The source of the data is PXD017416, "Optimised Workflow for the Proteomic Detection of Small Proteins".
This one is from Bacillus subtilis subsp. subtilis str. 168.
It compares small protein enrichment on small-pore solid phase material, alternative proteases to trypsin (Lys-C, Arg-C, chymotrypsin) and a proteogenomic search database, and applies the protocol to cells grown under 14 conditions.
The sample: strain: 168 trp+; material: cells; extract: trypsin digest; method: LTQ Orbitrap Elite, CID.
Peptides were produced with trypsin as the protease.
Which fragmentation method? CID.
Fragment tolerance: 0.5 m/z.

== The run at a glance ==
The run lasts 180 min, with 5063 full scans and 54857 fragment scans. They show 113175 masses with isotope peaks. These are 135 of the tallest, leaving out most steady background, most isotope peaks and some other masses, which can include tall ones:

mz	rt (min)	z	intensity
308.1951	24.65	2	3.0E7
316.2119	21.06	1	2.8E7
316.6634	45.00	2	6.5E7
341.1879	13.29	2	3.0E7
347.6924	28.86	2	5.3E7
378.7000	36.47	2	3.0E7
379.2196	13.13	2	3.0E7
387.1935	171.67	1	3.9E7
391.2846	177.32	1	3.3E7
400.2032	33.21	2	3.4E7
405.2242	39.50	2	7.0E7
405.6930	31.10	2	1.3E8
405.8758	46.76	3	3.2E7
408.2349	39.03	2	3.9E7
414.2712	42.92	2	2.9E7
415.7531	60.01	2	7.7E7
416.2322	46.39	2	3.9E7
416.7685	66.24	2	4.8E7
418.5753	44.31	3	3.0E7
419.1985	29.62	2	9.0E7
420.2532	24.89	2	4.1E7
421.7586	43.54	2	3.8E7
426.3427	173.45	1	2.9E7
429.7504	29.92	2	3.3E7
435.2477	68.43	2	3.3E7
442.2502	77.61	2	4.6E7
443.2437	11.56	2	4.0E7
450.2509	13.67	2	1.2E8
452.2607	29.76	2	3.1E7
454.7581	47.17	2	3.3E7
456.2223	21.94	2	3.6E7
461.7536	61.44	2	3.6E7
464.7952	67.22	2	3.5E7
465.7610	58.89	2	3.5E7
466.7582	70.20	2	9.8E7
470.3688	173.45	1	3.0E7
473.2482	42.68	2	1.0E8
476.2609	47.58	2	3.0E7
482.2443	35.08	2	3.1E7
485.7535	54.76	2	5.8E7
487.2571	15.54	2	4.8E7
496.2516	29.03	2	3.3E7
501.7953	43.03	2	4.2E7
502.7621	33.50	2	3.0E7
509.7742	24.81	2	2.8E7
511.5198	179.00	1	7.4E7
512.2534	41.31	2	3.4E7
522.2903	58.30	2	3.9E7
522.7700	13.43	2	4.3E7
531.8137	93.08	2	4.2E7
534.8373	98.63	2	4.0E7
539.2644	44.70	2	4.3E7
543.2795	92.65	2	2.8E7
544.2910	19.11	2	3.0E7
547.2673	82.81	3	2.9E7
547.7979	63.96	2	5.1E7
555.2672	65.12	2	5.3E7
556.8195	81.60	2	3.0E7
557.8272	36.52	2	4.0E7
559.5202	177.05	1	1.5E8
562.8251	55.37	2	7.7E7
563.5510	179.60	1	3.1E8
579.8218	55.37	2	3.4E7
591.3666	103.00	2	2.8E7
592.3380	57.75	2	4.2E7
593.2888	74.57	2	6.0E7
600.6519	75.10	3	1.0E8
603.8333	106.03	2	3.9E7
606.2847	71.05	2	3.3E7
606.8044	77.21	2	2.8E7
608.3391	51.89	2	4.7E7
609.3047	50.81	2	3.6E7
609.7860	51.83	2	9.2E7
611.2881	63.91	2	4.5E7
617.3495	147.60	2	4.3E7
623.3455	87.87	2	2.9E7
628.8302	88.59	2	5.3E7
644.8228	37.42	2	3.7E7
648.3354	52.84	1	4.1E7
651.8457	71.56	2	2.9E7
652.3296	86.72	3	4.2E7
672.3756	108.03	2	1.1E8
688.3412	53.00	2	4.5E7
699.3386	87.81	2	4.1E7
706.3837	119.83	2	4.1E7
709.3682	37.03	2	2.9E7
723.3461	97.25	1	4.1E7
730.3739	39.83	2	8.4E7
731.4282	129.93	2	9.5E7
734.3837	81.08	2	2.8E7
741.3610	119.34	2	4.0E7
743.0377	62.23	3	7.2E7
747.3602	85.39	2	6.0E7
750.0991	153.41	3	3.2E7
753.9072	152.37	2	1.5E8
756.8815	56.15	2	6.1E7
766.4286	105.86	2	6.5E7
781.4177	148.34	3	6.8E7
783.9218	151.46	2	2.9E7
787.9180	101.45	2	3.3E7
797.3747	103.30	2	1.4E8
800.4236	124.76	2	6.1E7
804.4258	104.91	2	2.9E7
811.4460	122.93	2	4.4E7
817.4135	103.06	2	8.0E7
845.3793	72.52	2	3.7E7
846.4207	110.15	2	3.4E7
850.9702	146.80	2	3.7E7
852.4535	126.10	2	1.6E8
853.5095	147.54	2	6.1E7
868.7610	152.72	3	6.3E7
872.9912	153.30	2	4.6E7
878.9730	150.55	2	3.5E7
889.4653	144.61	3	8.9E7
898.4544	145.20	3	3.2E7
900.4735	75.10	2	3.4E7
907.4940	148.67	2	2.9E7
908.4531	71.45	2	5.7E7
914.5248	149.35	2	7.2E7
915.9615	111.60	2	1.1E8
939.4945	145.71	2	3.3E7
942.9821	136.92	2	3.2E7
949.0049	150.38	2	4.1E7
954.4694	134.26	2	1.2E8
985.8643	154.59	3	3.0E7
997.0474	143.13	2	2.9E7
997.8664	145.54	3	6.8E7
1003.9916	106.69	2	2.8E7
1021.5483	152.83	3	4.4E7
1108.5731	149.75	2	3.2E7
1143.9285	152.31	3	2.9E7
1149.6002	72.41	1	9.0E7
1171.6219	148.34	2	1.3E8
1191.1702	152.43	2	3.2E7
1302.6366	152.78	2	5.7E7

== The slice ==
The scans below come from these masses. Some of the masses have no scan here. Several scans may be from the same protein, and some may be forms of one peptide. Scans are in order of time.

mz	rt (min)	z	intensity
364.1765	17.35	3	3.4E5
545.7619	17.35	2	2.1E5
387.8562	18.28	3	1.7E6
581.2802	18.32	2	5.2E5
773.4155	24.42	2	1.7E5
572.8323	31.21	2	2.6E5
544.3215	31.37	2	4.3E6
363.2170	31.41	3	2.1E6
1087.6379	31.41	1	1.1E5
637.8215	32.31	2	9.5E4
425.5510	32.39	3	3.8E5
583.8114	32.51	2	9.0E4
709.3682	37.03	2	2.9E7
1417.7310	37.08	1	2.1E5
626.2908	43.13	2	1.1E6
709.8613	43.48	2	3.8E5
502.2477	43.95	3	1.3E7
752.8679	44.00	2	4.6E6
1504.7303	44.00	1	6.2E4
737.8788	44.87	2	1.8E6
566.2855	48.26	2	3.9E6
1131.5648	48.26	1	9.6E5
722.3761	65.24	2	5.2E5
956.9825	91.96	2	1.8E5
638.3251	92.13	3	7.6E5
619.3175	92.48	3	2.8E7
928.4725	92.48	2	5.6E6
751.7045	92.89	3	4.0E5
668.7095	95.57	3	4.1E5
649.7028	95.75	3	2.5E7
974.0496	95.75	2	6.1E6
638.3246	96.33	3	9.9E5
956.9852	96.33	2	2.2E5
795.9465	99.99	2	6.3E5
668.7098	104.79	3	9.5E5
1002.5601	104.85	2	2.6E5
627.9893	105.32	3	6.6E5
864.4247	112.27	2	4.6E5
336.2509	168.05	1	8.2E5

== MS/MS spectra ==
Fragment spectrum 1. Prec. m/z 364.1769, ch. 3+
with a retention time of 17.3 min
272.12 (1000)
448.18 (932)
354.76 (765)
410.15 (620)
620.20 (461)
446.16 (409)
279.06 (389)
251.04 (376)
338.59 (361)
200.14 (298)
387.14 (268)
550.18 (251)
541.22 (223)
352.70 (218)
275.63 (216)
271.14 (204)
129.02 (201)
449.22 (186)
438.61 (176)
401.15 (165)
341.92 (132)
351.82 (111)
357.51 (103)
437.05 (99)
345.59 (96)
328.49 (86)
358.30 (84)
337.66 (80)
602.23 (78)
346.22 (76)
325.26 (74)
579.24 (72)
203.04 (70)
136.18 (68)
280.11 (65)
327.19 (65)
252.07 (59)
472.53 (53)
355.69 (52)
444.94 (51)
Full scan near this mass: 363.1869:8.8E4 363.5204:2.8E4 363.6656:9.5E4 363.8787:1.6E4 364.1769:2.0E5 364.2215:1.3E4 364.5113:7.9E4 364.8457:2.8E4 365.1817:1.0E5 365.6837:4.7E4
Rank 1: AKPDEYDPR (0.98)
From: Probable fructose-bisphosphate aldolase (fbaA, P13243)
Fragment matches:
imm Y	136.18
b2	200.14
b5^2+	271.14
y2	272.12
y4^2+	275.63
b6^2+	352.70
y3	387.14
b7-H2O^2+	401.15
b7^2+	410.15
y7^2+	446.16
b5	541.22
y4	550.18

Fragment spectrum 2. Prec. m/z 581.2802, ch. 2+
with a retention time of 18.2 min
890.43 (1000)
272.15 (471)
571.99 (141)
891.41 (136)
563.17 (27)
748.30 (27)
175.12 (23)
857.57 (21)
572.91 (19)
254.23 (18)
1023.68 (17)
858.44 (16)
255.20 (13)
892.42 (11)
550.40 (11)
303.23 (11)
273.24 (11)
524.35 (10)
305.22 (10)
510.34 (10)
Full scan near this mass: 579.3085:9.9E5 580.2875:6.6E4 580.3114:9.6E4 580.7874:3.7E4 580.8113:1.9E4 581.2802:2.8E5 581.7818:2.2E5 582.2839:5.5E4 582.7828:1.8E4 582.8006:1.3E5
Rank 1: AAKPDEYDPR (0.99)
From: Probable fructose-bisphosphate aldolase (fbaA, P13243)
Fragment matches:
y1	175.12
y2	272.15
p-H2O^2+	571.99
b8	890.43
y7	891.41
y7 iso1	892.42

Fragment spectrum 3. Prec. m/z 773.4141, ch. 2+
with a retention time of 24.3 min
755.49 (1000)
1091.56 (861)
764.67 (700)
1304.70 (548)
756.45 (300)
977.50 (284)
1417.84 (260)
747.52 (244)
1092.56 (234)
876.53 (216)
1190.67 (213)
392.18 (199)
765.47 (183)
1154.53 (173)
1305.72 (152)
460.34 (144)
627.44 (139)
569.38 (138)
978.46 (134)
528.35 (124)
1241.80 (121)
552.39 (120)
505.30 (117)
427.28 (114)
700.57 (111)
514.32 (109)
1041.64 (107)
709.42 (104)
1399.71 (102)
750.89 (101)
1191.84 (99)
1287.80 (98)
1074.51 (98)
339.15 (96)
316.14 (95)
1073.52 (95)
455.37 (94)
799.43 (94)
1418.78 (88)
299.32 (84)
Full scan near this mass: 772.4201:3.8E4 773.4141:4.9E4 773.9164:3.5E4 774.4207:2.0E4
Rank 1: KINVNTENQISSAK (0.99)
From: Probable fructose-bisphosphate aldolase (fbaA, P13243)
Fragment matches:
b3-NH3	339.15
y4	392.18
a4	427.28
b4	455.37
y5	505.30
b5-NH3	552.39
b5	569.38
b13^2+ or y13-H2O^2+	700.57
y13^2+	709.42
y7	747.52
p-H2O^2+	764.67
b7	799.43
y8	876.53
y9	977.50
y9 iso1	978.46
b9	1041.64
y10-H2O	1073.52
y10-NH3	1074.51
y10	1091.56
y10 iso1	1092.56
b10	1154.53
y11	1190.67
y11 iso1	1191.84
b11	1241.80
y12	1304.70
y12 iso1	1305.72
b13	1399.71
y13	1417.84
y13 iso1	1418.78

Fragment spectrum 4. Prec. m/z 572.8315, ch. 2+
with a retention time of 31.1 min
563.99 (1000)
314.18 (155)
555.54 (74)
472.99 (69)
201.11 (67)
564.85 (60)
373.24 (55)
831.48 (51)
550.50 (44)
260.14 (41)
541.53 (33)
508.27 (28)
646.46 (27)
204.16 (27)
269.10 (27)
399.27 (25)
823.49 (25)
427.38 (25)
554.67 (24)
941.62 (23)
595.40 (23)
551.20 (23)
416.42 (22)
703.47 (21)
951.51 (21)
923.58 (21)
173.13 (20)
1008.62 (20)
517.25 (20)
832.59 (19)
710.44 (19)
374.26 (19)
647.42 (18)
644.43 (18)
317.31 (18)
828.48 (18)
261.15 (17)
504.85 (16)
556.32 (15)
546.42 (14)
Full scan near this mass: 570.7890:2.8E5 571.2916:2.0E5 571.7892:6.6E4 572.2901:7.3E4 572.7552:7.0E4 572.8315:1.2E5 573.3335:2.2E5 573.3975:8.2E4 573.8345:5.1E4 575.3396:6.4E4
Rank 1: EAIKE(+57.02)TVIGK (0.40); EAIK(+57.02)ETVIGK (0.30)
The site of the modification is ambiguous.
From: Probable fructose-bisphosphate aldolase (fbaA, P13243), if the peptide is right
Fragment matches for the first candidate:
a2	173.13
b2	201.11
y2	204.16
b3	314.18
y3	317.31
y4-NH3	399.27
y8^2+	472.99
y9^2+	508.27
p-H2O^2+	563.99
y6	703.47
b7	828.48
y7	831.48
y7 iso1	832.59
b8-H2O	923.58
b8	941.62

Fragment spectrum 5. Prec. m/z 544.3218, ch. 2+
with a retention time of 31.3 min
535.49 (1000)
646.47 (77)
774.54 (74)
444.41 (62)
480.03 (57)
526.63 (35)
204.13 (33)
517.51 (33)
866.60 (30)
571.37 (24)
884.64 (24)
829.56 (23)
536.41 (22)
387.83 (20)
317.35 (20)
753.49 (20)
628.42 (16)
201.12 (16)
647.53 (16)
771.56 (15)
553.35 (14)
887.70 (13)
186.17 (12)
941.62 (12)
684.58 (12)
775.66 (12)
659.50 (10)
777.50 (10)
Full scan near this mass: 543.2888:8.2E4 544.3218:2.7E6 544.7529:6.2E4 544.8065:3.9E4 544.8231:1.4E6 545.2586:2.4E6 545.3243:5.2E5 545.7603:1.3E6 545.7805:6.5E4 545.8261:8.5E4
Rank 1: EAIKETVIGK (0.99)
From: Probable fructose-bisphosphate aldolase (fbaA, P13243)
Fragment matches:
y2	204.13
y3	317.35
y8^2+	444.41
y9^2+	480.03
y5	517.51
p-H2O^2+	535.49
b5-H2O	553.35
b5	571.37
y6	646.47
y6 iso1	647.53
b7-H2O	753.49
y7	774.54
y7 iso1	775.66
b8-H2O	866.60
b8	884.64

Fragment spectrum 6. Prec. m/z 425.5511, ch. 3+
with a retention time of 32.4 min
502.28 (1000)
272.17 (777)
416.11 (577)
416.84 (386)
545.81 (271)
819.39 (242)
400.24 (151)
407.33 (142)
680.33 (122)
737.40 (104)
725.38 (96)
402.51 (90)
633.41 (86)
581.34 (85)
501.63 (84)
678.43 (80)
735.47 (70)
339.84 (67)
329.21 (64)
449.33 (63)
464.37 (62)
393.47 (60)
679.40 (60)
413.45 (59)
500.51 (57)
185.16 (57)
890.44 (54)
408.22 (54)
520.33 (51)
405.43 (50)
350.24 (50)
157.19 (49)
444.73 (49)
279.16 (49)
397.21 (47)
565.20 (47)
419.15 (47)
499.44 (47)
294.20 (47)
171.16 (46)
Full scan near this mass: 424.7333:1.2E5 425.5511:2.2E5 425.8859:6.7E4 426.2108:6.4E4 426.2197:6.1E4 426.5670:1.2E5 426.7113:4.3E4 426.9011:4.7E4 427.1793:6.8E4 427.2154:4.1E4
Relative to scan 1, the neutral mass is about 184.12 Da heavier. The peaks in common include scan 1's y2. Moved by the same mass, divided by the ion's charge: that scan's b5 to 725.38 (b7 here), b6^2+ to 444.73 (b8^2+ here), b7^2+ to 502.28 (b9^2+ here).
Rank 1: LAAKPDEYDPR (0.99)
From: Probable fructose-bisphosphate aldolase (fbaA, P13243)
Fragment matches:
b2	185.16
y2	272.17
b8^2+	444.73
b9^2+	502.28
y9^2+	545.81
y10^2+	581.34
b7	725.38

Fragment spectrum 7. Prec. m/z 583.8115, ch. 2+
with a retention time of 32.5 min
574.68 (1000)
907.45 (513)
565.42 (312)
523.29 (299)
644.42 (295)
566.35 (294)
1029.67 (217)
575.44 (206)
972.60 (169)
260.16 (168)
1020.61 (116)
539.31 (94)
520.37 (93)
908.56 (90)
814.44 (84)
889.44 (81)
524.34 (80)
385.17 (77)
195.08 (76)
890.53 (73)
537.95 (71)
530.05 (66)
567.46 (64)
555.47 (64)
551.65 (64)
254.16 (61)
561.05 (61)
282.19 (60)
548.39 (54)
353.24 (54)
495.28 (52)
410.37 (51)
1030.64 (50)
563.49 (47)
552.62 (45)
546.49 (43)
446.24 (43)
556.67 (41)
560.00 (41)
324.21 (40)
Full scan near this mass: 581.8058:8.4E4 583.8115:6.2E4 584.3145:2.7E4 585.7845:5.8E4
Rank 1: HGGTGIPTADIK (0.99)
From: Probable fructose-bisphosphate aldolase (fbaA, P13243)
Fragment matches:
b2	195.08
y2	260.16
b4	353.24
y4	446.24
a6	495.28
b6	523.29
b6 iso1	524.34
p-H2O^2+	574.68
y6	644.42
y8	814.44
b10-H2O	889.44
b10	907.45
b10 iso1	908.56
y10	972.60
b11	1020.61
y11	1029.67
y11 iso1	1030.64

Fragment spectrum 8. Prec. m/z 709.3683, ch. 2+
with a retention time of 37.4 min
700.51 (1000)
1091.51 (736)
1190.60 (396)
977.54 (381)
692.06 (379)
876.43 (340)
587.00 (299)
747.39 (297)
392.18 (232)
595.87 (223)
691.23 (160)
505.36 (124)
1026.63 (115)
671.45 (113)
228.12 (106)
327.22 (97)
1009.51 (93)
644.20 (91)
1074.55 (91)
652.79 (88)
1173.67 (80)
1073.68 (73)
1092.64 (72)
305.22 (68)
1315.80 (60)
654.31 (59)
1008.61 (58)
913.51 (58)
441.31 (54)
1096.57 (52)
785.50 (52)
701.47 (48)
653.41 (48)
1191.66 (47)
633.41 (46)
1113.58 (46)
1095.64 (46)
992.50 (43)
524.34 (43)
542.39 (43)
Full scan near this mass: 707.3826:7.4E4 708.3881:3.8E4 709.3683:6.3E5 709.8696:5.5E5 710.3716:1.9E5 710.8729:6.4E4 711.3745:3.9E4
Compared with scan 3, the neutral mass is about 128.09 Da lighter. The peaks in common include scan 3's y4, y5, y7, y8, y9, y10 and y11. Moved by the same mass: scan 3's b4 to 327.22 (b3 here), b5 to 441.31 (b4 here), b7 to 671.45 (b6 here), b9 to 913.51 (b8 here), b10 to 1026.63 (b9 here).
Rank 1: INVNTENQISSAK (0.99)
From: Probable fructose-bisphosphate aldolase (fbaA, P13243)
Fragment matches:
b2	228.12
y3	305.22
b3	327.22
y4	392.18
b4	441.31
y5	505.36
b5-H2O	524.34
b5	542.39
y11-H2O^2+	587.00
y11^2+	595.87
y6	633.41
y12^2+	652.79
b6-H2O	653.41
b6-NH3	654.31
b6	671.45
p-H2O^2+	700.51
y7	747.39
b7	785.50
y8	876.43
b8	913.51
y9	977.54
b9-H2O	1008.61
b9-NH3	1009.51
b9	1026.63
y10-NH3	1074.55
y10	1091.51
y10 iso1	1092.64
b10-H2O	1095.64
b10-NH3	1096.57
b10	1113.58
y11-NH3	1173.67
y11	1190.60
y11 iso1	1191.66

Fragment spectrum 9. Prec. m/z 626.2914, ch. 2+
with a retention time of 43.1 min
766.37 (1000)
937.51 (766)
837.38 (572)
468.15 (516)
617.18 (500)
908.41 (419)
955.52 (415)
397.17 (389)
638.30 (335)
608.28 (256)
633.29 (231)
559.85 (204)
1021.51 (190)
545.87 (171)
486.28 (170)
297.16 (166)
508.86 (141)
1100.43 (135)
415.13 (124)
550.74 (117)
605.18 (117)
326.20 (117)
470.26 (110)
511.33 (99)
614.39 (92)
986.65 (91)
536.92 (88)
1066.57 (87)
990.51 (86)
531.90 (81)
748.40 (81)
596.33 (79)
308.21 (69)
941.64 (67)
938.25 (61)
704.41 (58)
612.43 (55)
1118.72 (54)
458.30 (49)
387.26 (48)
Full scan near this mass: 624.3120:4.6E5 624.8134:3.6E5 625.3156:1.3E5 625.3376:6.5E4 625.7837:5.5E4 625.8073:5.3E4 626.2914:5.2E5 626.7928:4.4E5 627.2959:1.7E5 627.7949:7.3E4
Rank 1: ETLAAKPDEYD (0.99)
From: Probable fructose-bisphosphate aldolase (fbaA, P13243)
Fragment matches:
y2	297.16
b3-H2O	326.20
a4	387.26
b4-H2O	397.17
b4	415.13
a5	458.30
b5	486.28
y9^2+	511.33
b10^2+	559.85
b6-H2O	596.33
b6	614.39
p-H2O^2+	617.18
y5	638.30
y6-H2O	748.40
y6	766.37
y7	837.38
y8	908.41
b9-H2O	937.51
b9	955.52
y9	1021.51
b10	1118.72

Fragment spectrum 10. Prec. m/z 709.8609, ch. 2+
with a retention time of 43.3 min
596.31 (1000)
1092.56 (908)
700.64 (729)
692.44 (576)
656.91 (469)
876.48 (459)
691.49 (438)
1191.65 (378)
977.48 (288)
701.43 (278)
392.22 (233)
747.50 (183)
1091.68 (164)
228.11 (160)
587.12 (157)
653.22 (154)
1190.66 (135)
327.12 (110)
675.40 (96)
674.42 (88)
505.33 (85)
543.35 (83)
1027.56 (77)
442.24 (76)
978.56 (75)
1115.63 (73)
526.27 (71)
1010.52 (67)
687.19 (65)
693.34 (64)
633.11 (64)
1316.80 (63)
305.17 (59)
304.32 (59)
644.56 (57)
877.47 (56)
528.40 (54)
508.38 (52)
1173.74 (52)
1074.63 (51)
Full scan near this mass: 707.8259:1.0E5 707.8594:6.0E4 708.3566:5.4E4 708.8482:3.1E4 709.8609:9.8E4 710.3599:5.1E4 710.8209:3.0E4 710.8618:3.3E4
Relative to scan 8, this peptide measures about 0.99 Da heavier. The peaks in common include that scan's y3, y4, y5, y7, y8, y9, y11^2+ and y12^2+.
Rank 1: INVN(+0.98)TENQISSAK (0.98)
From: Probable fructose-bisphosphate aldolase (fbaA, P13243)
Fragment matches:
b2	228.11
y3	305.17
b3	327.12
y4	392.22
b4	442.24
y5	505.33
b5-NH3	526.27
b5	543.35
y11^2+	596.31
y12^2+	653.22
p-H2O^2+	700.64
y7	747.50
y8	876.48
y8 iso1	877.47
y9	977.48
y9 iso1	978.56
b9-NH3	1010.52
b9	1027.56
y10-H2O	1074.63
y10	1092.56
y11	1191.65

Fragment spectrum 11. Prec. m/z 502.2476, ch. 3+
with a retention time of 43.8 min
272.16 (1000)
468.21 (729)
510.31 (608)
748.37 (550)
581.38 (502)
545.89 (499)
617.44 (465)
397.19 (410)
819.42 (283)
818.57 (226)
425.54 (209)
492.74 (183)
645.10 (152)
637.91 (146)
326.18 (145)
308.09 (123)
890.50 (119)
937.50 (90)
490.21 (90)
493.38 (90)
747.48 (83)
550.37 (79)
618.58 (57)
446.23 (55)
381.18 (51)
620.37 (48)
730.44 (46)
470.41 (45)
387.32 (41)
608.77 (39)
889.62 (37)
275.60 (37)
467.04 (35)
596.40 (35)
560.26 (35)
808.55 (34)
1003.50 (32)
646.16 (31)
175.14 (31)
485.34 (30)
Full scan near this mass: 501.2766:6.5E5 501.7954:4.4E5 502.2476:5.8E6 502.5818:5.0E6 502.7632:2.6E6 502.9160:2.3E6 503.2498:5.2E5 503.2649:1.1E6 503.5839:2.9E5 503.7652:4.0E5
Relative to scan 6, this peptide measures about 230.09 Da heavier. The peaks in common include scan 6's y2, y9^2+ and y10^2+. Shifted by that mass, divided by the ion's charge: that scan's b9^2+ to 617.44 (b11^2+ here).
Rank 1: ETLAAKPDEYDPR (0.99)
From: Probable fructose-bisphosphate aldolase (fbaA, P13243)
Fragment matches:
y1	175.14
y2	272.16
y4^2+	275.60
b6^2+	308.09
b3-H2O	326.18
b4-H2O or y6^2+	397.19
y11^3+	425.54
y7^2+	446.23
b5-H2O	468.21
y8^2+	510.31
y9^2+	545.89
y4	550.37
y10^2+	581.38
b6-H2O	596.40
b11^2+	617.44
y11^2+	637.91
b8-H2O	808.55
b9-H2O	937.50

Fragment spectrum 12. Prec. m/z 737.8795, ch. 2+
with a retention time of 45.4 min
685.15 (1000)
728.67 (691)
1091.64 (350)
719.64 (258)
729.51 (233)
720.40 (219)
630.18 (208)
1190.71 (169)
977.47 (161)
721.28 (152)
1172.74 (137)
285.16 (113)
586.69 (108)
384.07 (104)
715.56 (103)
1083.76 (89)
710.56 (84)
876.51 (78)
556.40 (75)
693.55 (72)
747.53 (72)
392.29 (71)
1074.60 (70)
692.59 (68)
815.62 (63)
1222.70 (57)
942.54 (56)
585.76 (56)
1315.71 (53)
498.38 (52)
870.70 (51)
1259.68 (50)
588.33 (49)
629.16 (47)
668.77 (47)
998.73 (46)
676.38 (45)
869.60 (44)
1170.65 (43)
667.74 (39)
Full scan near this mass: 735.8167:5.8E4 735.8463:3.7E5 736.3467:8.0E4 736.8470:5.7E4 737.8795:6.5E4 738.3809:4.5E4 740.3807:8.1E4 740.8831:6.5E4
Relative to scan 8, this peptide measures about 57.02 Da heavier. The peaks in common include scan 8's y4, y7, y8, y9, y10 and y11. Shifted by that mass: scan 8's b2 to 285.16, b3 to 384.07, b4 to 498.38, b9 to 1083.76, b10 to 1170.65.
Rank 1: (+57.02)-INVNTENQISSAK (0.70)
From: Probable fructose-bisphosphate aldolase (fbaA, P13243), if the peptide is right
Fragment matches:
b2	285.16
b3	384.07
y4	392.29
b4	498.38
b6-H2O	710.56
y7	747.53
y8	876.51
a8	942.54
y9	977.47
y10-NH3	1074.60
b9	1083.76
y10	1091.64
b10	1170.65
y11-H2O	1172.74
y11	1190.71

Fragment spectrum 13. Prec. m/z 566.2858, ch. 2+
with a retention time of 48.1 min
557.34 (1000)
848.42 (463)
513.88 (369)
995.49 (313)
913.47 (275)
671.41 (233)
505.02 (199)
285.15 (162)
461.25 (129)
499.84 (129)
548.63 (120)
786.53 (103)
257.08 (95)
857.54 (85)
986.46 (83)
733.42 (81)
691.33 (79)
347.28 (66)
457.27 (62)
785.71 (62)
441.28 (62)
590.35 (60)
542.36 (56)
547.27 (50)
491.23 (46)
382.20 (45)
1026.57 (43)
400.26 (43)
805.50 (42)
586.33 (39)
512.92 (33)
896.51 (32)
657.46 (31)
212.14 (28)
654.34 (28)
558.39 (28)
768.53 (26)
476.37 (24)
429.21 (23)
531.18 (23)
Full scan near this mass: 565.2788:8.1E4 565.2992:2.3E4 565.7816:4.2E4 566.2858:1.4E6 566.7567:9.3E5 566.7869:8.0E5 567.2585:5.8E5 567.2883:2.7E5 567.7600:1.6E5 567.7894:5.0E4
Compared with scan 8, this peptide measures about 286.16 Da lighter. The peaks in common include that scan's b4, b5, b6, b8 and b9. Shifted by that mass: scan 8's y6 to 347.28 (y3 here), y7 to 461.25 (y4 here), y8 to 590.35 (y5 here), y9 to 691.33 (y6 here), y10 to 805.50 (y7 here).
Rank 1: INVNTENQIS (0.99)
From: Probable fructose-bisphosphate aldolase (fbaA, P13243)
Fragment matches:
y3	347.28
b4	441.28
y4	461.25
b5	542.36
p-H2O^2+	557.34
y5	590.35
b6-NH3	654.34
b6	671.41
y6	691.33
b7-NH3	768.53
y7	805.50
b8-NH3	896.51
b8	913.47
b9	1026.57

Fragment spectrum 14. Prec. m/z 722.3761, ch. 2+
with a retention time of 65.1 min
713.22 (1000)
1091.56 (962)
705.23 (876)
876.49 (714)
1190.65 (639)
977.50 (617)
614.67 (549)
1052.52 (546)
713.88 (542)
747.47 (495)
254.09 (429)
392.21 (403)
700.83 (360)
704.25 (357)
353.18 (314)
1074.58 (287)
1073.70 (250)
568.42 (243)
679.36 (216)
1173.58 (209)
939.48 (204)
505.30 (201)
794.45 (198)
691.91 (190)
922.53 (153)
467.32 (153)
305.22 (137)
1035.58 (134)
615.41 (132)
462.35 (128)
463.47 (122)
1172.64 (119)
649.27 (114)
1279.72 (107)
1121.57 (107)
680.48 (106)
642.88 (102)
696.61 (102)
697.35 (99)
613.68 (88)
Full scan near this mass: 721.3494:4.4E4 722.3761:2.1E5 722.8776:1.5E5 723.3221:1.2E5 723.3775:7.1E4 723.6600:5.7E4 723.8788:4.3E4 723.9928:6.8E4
Relative to scan 8, this peptide measures about 26.02 Da heavier. The peaks in common include scan 8's y3, y4, y5, y7, y8, y9, y10 and y11. Moved by the same mass: that scan's b2 to 254.09, b3 to 353.18, b4 to 467.32, b5 to 568.42, b6 to 697.35.
Rank 1: (+26.02)-INVNTENQISSAK (0.65)
From: Probable fructose-bisphosphate aldolase (fbaA, P13243), if the peptide is right
Fragment matches:
b2	254.09
y3	305.22
b3	353.18
y4	392.21
b4	467.32
y5	505.30
b5	568.42
y6-H2O	615.41
b6-H2O	679.36
b6-H2O iso1	680.48
b6	697.35
p-H2O^2+	713.22
y7	747.47
b7-NH3	794.45
y8	876.49
b8-NH3	922.53
b8	939.48
y9	977.50
b9-NH3	1035.58
b9	1052.52
y10-NH3	1074.58
y10	1091.56
b10-H2O	1121.57
y11-H2O	1172.64
y11-NH3	1173.58
y11	1190.65
b12-H2O	1279.72

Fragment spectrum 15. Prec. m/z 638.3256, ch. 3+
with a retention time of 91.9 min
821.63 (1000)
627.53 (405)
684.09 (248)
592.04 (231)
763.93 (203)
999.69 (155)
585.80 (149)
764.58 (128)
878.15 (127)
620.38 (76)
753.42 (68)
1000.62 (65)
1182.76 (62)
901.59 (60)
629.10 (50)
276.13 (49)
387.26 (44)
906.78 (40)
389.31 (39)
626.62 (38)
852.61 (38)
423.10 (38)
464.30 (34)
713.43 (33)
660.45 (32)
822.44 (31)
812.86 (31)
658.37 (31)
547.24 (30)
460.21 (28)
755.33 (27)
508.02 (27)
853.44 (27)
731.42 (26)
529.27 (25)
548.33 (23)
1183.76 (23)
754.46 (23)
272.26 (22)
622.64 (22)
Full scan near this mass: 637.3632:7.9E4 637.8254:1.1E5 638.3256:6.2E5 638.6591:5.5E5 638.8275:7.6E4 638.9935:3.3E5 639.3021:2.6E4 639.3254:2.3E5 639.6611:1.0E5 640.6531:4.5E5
Rank 1: TGIDC(+57.02)LAPALGSVH(+57.02)GPYK (0.85)
From: Probable fructose-bisphosphate aldolase (fbaA, P13243)
Fragment matches:
b3	272.26
b4	387.26
y4	464.30
y9^2+	508.02
b5-H2O	529.27
b5	547.24
y16^3+	585.80
y11^2+	592.04
y12^2+	627.53
y5	658.37
b6	660.45
y13^2+	684.09
b7-H2O	713.43
b7	731.42
y14^2+	763.93
y15^2+	821.63
y16^2+	878.15
y8	901.59
y17^2+	906.78
y11	1182.76
y11 iso1	1183.76

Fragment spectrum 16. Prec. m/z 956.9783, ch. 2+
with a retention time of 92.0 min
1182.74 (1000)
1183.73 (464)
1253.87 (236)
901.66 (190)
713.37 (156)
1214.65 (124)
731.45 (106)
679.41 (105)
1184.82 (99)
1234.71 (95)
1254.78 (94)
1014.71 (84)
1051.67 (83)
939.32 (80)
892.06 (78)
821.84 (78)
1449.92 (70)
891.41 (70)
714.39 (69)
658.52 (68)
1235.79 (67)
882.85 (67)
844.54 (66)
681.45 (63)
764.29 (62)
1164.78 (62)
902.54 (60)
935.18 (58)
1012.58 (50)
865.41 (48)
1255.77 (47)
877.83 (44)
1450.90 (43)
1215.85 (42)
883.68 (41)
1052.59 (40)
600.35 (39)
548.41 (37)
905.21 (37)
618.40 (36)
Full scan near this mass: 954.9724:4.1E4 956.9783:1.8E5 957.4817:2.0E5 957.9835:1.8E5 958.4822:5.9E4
Rank 1: TGIDC(+57.02)LAPALGSVH(+57.02)GPYK (0.40)
From: Probable fructose-bisphosphate aldolase (fbaA, P13243), if the peptide is right
Fragment matches:
y5	658.52
b7-H2O	713.37
b7-H2O iso1	714.39
b7	731.45
y14^2+	764.29
y7	844.54
y8	901.66
y8 iso1	902.54
b10	1012.58
y9	1014.71
b11-H2O	1051.67
b11-H2O iso1	1052.59
y11-H2O	1164.78
y11	1182.74
y11 iso1	1183.73
y12	1253.87
y12 iso1	1254.78
b13	1255.77
b14	1449.92
b14 iso1	1450.90

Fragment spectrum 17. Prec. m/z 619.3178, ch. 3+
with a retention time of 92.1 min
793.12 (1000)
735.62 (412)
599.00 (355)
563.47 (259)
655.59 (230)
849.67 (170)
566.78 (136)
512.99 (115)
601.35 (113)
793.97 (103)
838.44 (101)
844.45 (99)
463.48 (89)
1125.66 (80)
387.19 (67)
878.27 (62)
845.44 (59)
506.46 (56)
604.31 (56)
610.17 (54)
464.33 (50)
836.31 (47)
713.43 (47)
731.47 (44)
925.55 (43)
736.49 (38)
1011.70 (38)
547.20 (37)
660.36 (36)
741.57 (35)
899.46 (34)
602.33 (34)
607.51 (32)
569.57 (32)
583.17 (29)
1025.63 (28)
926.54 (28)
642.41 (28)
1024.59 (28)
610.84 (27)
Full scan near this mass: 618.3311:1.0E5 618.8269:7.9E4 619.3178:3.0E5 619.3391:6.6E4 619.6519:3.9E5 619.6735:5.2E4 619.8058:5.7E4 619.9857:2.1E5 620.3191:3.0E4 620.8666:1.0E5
Against scan 15, this peptide measures about 57.02 Da lighter. The peaks in common include scan 15's b4, b5, b6 and b7. Moved by the same mass, divided by the ion's charge: scan 15's y5 to 601.35, y8 to 844.45, y11 to 1125.66, y11^2+ to 563.47, y12^2+ to 599.00.
Rank 1: TGIDC(+57.02)LAPALGSVHGPYK (0.99)
From: Probable fructose-bisphosphate aldolase (fbaA, P13243)
Fragment matches:
b4	387.19
b5	547.20
y11^2+	563.47
y16^3+	566.78
y12^2+	599.00
y5	601.35
y5 iso1	602.33
b6-H2O	642.41
y13^2+	655.59
b6	660.36
b7-H2O	713.43
b7	731.47
y14^2+	735.62
y15^2+	793.12
y8	844.45
y8 iso1	845.44
y16^2+	849.67
b9	899.46
y11	1125.66

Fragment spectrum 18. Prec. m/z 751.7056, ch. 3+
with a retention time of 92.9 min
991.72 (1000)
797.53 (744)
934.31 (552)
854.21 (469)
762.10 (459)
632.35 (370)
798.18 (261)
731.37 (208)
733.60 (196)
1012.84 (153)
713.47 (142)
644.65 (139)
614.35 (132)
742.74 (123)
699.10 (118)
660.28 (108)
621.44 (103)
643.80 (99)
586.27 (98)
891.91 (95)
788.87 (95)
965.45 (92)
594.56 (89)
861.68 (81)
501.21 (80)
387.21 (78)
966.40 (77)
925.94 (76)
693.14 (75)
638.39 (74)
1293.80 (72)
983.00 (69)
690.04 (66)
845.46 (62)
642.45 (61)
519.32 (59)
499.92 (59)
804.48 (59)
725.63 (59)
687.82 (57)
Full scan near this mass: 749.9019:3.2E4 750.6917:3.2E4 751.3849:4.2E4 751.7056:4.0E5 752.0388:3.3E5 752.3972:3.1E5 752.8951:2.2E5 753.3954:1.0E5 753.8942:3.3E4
Compared with scan 15, the neutral mass is about 340.14 Da heavier. The peaks in common include that scan's b4, b6 and b7. Shifted by that mass, divided by the ion's charge: that scan's y4 to 804.48 (y7 here), y11^2+ to 762.10 (y15^2+ here), y12^2+ to 797.53 (y16^2+ here), y13^2+ to 854.21 (y17^2+ here), y14^2+ to 934.31 (y18^2+ here).
Rank 1: TGIDC(+57.02)LAPALGSVHGPYKGEPN (0.90)
From: Probable fructose-bisphosphate aldolase (fbaA, P13243)
Fragment matches:
b4	387.21
y9^2+	499.92
a5	519.32
y12^2+	621.44
b19^3+ or a6	632.35
b6-H2O	642.45
b6	660.28
y20^3+	699.10
y14^2+ or b7-H2O	713.47
b15^2+	725.63
b7	731.37
y15^2+	762.10
y16^2+	797.53
y7	804.48
y17^2+	854.21
y8	861.68
y18^2+	934.31
y19^2+	991.72
b20^2+	1012.84

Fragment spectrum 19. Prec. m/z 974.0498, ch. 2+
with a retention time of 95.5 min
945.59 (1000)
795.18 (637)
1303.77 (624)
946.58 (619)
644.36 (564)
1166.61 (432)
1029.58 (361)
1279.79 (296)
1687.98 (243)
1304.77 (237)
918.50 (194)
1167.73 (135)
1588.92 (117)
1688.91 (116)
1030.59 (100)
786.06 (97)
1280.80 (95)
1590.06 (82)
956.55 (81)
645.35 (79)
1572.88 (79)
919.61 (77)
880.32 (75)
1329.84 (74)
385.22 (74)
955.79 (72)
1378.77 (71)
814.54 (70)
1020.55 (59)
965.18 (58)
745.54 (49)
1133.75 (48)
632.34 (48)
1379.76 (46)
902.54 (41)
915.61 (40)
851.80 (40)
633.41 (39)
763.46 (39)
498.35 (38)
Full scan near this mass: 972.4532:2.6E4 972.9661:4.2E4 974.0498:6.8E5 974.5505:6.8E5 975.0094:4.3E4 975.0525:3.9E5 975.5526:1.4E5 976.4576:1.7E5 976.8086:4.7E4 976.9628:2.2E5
Against scan 7, this peptide measures about 780.48 Da heavier. Shared peaks include that scan's y6, y8 and y11. Moved by the same mass: scan 7's b4 to 1133.75 (b12 here), b6 to 1303.77 (b14 here), b10 to 1687.98 (b18 here).
Rank 1: STGLPLVLHGGTGIPTADIK (0.99)
From: Probable fructose-bisphosphate aldolase (fbaA, P13243)
Fragment matches:
y6	644.36
y6 iso1	645.35
b8-H2O	763.46
y16-H2O^2+	786.06
y16^2+	795.18
y8	814.54
y17^2+	851.80
y18^2+	880.32
y9	915.61
b9	918.50
b9 iso1	919.61
p-H2O^2+	965.18
y11	1029.58
y11 iso1	1030.59
b12	1133.75
y12	1166.61
y12 iso1	1167.73
y13	1279.79
y13 iso1	1280.80
b14	1303.77
b14 iso1	1304.77
y14	1378.77
y14 iso1	1379.76
b17	1572.88
y16	1588.92
y16 iso1	1590.06
b18	1687.98
b18 iso1	1688.91

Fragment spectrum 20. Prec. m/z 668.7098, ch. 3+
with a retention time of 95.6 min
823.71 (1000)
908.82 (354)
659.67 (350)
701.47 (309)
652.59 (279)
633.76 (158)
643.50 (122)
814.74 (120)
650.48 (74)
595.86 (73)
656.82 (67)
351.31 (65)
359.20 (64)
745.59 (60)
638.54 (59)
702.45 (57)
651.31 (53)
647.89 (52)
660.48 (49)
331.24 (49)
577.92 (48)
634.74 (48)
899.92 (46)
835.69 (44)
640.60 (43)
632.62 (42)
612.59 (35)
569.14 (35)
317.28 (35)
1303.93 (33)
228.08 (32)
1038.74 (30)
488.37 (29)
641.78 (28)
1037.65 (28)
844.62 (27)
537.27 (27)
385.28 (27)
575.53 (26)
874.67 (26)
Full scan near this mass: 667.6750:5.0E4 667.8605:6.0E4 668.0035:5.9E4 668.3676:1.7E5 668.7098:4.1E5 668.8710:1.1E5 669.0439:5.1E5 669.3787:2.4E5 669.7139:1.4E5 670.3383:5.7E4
Rank 1: unknown

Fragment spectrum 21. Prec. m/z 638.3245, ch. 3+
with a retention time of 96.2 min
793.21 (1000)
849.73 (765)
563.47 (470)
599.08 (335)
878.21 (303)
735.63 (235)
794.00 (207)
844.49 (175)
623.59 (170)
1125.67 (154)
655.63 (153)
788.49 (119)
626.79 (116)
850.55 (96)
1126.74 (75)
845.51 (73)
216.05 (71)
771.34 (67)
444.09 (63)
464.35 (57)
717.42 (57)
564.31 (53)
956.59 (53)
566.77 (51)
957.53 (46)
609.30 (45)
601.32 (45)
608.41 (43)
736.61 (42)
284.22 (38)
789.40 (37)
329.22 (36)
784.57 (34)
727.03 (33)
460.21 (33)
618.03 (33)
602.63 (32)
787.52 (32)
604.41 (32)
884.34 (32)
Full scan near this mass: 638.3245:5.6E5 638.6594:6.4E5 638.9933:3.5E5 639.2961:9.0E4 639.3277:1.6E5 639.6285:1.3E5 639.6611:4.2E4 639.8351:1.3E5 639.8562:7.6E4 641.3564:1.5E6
Compared with scan 17, this peptide measures about 57.02 Da heavier. Shared peaks include scan 17's y8, y11, y11^2+, y12^2+, y13^2+, y14^2+, y15^2+ and y16^2+. Shifted by that mass: that scan's b4 to 444.09, b5 to 604.41, b6 to 717.42, b7 to 788.49, b9 to 956.59.
Rank 1: (+57.02)-TGIDC(+57.02)LAPALGSVHGPYK (0.85)
From: Probable fructose-bisphosphate aldolase (fbaA, P13243)
Fragment matches:
b2	216.05
b3	329.22
b4	444.09
y4	464.35
y11^2+	563.47
y12^2+	599.08
y5	601.32
b5	604.41
y13^2+	655.63
b6	717.42
y14^2+	735.63
y7	787.52
b7	788.49
b7 iso1	789.40
y15^2+	793.21
y8	844.49
y8 iso1	845.51
y16^2+	849.73
y17^2+	878.21
b17^2+	884.34
b9	956.59
y11	1125.67

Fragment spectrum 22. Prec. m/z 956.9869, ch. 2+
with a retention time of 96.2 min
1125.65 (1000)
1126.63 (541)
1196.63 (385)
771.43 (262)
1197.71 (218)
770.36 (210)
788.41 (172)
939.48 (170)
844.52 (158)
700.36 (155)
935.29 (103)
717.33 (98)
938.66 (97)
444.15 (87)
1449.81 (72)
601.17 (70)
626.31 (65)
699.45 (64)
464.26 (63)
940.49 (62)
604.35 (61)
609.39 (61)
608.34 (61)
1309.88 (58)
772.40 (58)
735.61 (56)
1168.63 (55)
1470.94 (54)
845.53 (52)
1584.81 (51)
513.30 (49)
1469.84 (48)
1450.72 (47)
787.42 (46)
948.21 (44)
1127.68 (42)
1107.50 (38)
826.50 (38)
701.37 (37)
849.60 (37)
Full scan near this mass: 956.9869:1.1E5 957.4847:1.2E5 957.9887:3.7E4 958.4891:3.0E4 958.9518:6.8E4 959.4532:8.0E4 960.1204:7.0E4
Same neutral mass as scan 21, at another charge and at about the same time. The peaks in common include that scan's b7, y4, y5, y7, y8, y11, y14^2+ and y16^2+.
Rank 1: (+57.02)-TGIDC(+57.02)LAPALGSVHGPYK (0.60)
From: Probable fructose-bisphosphate aldolase (fbaA, P13243), if the peptide is right
Fragment matches:
b4	444.15
y4	464.26
y5	601.17
b5	604.35
b6-H2O	699.45
y6	700.36
y6 iso1	701.37
b6	717.33
y14^2+	735.61
b7-H2O or y7-NH3	770.36
b7-NH3	771.43
b7-NH3 iso1	772.40
y7	787.42
b7	788.41
y8-H2O	826.50
y8	844.52
y8 iso1	845.53
y16^2+	849.60
b9-H2O	938.66
y9-H2O or b9-NH3	939.48
p-H2O^2+	948.21
y11-H2O	1107.50
y11	1125.65
y12	1196.63
y12 iso1	1197.71
y13	1309.88
b14	1449.81
b14 iso1	1450.72
y14	1469.84
y14 iso1	1470.94
y15	1584.81

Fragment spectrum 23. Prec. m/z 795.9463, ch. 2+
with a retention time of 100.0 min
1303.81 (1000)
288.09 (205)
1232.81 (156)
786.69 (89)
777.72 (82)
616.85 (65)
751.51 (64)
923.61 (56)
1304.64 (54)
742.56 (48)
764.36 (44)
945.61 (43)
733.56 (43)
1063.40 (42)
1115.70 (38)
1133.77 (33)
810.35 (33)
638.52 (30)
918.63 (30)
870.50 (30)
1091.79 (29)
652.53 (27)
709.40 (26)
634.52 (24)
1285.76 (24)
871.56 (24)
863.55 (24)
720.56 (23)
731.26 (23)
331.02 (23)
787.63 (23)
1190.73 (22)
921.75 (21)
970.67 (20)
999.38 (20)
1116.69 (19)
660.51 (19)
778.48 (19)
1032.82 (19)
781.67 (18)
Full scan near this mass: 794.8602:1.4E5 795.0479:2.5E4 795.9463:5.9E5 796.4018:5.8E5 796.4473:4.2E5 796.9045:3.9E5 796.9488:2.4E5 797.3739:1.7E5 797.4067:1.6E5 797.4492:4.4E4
Compared with scan 19, this peptide measures about 356.21 Da lighter. Recurring here: that scan's b9, b12 and b14. Moved by the same mass, divided by the ion's charge: scan 19's y6 to 288.09 (y3 here), y12 to 810.35 (y9 here), y13 to 923.61 (y10 here), y16 to 1232.81 (y13 here), y16^2+ to 616.85 (y13^2+ here).
Rank 1: STGLPLVLHGGTGIPTA (0.99)
From: Probable fructose-bisphosphate aldolase (fbaA, P13243)
Fragment matches:
y3	288.09
y13^2+	616.85
b16^2+	751.51
b8	781.67
p-H2O^2+	786.69
y9	810.35
b9	918.63
y10	923.61
b12-H2O	1115.70
b12	1133.77
b13	1190.73
y13	1232.81
b14-H2O	1285.76
b14	1303.81
b14 iso1	1304.64

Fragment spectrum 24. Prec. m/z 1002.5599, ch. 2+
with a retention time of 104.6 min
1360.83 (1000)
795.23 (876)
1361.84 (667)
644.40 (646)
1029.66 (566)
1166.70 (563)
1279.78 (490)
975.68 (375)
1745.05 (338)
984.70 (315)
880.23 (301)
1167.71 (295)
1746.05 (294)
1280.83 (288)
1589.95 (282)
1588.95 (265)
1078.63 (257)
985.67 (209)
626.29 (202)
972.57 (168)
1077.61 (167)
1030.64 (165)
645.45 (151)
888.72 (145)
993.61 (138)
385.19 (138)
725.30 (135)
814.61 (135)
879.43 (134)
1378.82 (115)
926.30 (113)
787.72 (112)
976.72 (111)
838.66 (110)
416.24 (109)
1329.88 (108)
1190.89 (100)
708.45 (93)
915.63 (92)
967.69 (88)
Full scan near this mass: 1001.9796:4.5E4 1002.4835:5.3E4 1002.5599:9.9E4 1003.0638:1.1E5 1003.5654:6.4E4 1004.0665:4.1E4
Compared with scan 19, the neutral mass is about 57.02 Da heavier. Shared peaks include that scan's y9, y11, y12, y13, y14, y16, y16^2+ and y18^2+. Moved by the same mass: scan 19's b9 to 975.68, b14 to 1360.83, b18 to 1745.05.
Rank 1: (+57.02)-STGLPLVLHGGTGIPTADIK (0.65)
From: Probable fructose-bisphosphate aldolase (fbaA, P13243), if the peptide is right
Fragment matches:
b4	416.24
b6	626.29
y6	644.40
y6 iso1	645.45
b7-NH3	708.45
y16^2+	795.23
y8	814.61
b8	838.66
y18^2+	880.23
y9	915.63
y10	972.57
b9	975.68
b9 iso1	976.72
p-H2O^2+	993.61
y11	1029.66
y11 iso1	1030.64
y12	1166.70
y12 iso1	1167.71
y13	1279.78
y13 iso1	1280.83
b14	1360.83
b14 iso1	1361.84
y14	1378.82
y16	1588.95
y16 iso1	1589.95
b18	1745.05
b18 iso1	1746.05

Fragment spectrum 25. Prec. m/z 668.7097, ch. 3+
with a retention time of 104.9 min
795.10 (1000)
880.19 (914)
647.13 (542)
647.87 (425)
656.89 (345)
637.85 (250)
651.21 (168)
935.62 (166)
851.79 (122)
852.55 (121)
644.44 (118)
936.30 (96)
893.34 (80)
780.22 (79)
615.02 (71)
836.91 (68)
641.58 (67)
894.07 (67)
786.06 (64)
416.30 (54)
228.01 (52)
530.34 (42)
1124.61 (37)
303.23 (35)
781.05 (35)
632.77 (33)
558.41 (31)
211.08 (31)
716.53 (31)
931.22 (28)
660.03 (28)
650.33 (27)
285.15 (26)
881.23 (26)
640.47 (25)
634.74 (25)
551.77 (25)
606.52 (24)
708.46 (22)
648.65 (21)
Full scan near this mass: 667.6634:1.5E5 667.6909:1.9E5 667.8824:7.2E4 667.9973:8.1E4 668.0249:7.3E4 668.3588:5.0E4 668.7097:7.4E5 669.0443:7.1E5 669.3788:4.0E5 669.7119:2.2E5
Rank 1: (+57.02)-STGLPLVLHGGTGIPTADIK (0.30)
From: Probable fructose-bisphosphate aldolase (fbaA, P13243), if the peptide is right
Fragment matches:
b3-H2O	285.15
b3	303.23
b4	416.30
y13^2+	640.47
y6	644.44
b16^2+	780.22
y16-H2O^2+	786.06
y16^2+	795.10
y17^2+	851.79
y18^2+	880.19

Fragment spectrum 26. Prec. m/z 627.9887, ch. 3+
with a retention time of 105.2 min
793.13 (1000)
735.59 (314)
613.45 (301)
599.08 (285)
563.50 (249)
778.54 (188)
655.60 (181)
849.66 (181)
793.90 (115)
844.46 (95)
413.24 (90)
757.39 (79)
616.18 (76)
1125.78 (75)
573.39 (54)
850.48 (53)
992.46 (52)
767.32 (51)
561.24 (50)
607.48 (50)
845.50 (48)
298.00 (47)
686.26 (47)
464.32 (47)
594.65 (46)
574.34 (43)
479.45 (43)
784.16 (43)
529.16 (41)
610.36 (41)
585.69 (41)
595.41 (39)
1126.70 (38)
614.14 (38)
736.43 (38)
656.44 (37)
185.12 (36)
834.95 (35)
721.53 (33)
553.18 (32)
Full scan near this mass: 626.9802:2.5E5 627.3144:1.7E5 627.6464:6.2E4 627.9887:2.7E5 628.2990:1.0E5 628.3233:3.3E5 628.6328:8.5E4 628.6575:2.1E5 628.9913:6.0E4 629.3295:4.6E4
Against scan 17, the neutral mass is about 26.01 Da heavier. Shared peaks include that scan's y8, y11, y11^2+, y12^2+, y13^2+, y14^2+, y15^2+ and y16^2+. Shifted by that mass: scan 17's b4 to 413.24, b5 to 573.39, b6 to 686.26, b7 to 757.39.
Rank 1: (+26.02)-TGIDC(+57.02)LAPALGSVHGPYK (0.85)
From: Probable fructose-bisphosphate aldolase (fbaA, P13243)
Fragment matches:
b2	185.12
b4	413.24
y4	464.32
y9^2+	479.45
y15^3+	529.16
y11^2+	563.50
b5	573.39
y12^2+	599.08
y13^2+	655.60
b6	686.26
y14^2+	735.59
b7	757.39
y15^2+	793.13
y8	844.46
y8 iso1	845.50
y16^2+	849.66
y11	1125.78
y11 iso1	1126.70

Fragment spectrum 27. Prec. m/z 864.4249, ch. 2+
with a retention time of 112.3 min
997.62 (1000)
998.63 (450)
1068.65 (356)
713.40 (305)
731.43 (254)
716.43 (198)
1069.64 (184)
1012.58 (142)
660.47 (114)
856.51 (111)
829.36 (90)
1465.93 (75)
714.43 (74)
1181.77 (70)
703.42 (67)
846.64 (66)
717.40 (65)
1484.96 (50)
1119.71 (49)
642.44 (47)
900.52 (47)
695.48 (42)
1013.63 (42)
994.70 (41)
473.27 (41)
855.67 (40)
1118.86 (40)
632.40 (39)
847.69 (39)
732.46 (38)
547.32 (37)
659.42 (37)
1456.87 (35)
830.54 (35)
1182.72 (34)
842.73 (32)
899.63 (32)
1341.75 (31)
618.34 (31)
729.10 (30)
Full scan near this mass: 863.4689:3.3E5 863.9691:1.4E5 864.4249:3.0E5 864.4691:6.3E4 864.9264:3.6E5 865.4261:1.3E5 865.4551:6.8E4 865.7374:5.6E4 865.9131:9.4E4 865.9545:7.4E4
Relative to scan 17, this peptide measures about 128.10 Da lighter. The peaks in common include scan 17's b5, b6, b7 and b9. Moved by the same mass, divided by the ion's charge: scan 17's y5 to 473.27 (y4 here), y8 to 716.43 (y7 here), y11 to 997.62 (y10 here), y15^2+ to 729.10 (y14^2+ here).
Rank 1: TGIDC(+57.02)LAPALGSVHGPY (0.99)
From: Probable fructose-bisphosphate aldolase (fbaA, P13243)
Fragment matches:
y4	473.27
b5	547.32
a6	632.40
b6-H2O	642.44
y6	659.42
b6	660.47
a7	703.42
b7-H2O	713.40
y7	716.43
y7 iso1	717.40
y14^2+	729.10
b7	731.43
b7 iso1	732.46
y8	829.36
y8 iso1	830.54
p-H2O^2+	855.67
b9	899.63
y9	900.52
b10-H2O	994.70
y10	997.62
y10 iso1	998.63
b10	1012.58
b10 iso1	1013.63
y11	1068.65
b11	1069.64
y12	1181.77
y12 iso1	1182.72
y13	1341.75
y14	1456.87

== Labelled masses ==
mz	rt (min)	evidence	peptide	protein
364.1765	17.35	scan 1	AKPDEYDPR	fbaA
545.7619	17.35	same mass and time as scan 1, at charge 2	AKPDEYDPR	fbaA
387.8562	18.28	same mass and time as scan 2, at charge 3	AAKPDEYDPR	fbaA
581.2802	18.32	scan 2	AAKPDEYDPR	fbaA
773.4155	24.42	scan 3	KINVNTENQISSAK	fbaA
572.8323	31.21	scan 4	EAIKE(+57.02)TVIGK (only a guess)	fbaA, if the peptide is right
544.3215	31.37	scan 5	EAIKETVIGK	fbaA
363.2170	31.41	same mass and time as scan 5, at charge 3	EAIKETVIGK	fbaA
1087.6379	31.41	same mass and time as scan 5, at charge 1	EAIKETVIGK	fbaA
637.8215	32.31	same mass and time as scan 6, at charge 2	LAAKPDEYDPR	fbaA
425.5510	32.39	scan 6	LAAKPDEYDPR	fbaA
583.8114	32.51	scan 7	HGGTGIPTADIK	fbaA
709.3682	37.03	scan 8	INVNTENQISSAK	fbaA
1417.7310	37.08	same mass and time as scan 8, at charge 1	INVNTENQISSAK	fbaA
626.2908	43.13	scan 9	ETLAAKPDEYD	fbaA
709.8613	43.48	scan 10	INVN(+0.98)TENQISSAK	fbaA
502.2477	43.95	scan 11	ETLAAKPDEYDPR	fbaA
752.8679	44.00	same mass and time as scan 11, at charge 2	ETLAAKPDEYDPR	fbaA
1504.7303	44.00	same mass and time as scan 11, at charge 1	ETLAAKPDEYDPR	fbaA
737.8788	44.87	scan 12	(+57.02)-INVNTENQISSAK (uncertain)	fbaA, if the peptide is right
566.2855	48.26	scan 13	INVNTENQIS	fbaA
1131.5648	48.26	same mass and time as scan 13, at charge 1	INVNTENQIS	fbaA
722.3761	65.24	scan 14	(+26.02)-INVNTENQISSAK (uncertain)	fbaA, if the peptide is right
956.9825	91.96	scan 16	TGIDC(+57.02)LAPALGSVH(+57.02)GPYK (only a guess)	fbaA, if the peptide is right
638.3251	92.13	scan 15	TGIDC(+57.02)LAPALGSVH(+57.02)GPYK	fbaA
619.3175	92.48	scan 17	TGIDC(+57.02)LAPALGSVHGPYK	fbaA
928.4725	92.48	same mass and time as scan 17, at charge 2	TGIDC(+57.02)LAPALGSVHGPYK	fbaA
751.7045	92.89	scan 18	TGIDC(+57.02)LAPALGSVHGPYKGEPN	fbaA
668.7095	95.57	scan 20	unlabelled	-
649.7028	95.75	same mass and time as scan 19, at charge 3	STGLPLVLHGGTGIPTADIK	fbaA
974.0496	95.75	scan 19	STGLPLVLHGGTGIPTADIK	fbaA
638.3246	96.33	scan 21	(+57.02)-TGIDC(+57.02)LAPALGSVHGPYK	fbaA
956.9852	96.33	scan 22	(+57.02)-TGIDC(+57.02)LAPALGSVHGPYK (uncertain)	fbaA, if the peptide is right
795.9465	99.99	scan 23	STGLPLVLHGGTGIPTA	fbaA
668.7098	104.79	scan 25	(+57.02)-STGLPLVLHGGTGIPTADIK (only a guess)	fbaA, if the peptide is right
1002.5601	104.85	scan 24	(+57.02)-STGLPLVLHGGTGIPTADIK (uncertain)	fbaA, if the peptide is right
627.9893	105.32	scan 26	(+26.02)-TGIDC(+57.02)LAPALGSVHGPYK	fbaA
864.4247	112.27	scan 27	TGIDC(+57.02)LAPALGSVHGPY	fbaA
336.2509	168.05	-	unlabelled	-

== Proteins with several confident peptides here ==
- Scans 1, 2, 3, 5, 6, 7, 8, 9, 10, 11, 13, 15, 17, 18, 19, 21, 23, 26 and 27: 15 peptides of Probable fructose-bisphosphate aldolase (fbaA, P13243). These scans cover residues 168-189, 201-220, 229-242, 246-258 and 266-275 of its 285 residues. Scans 4, 12, 14, 16, 22, 24 and 25 may belong here too.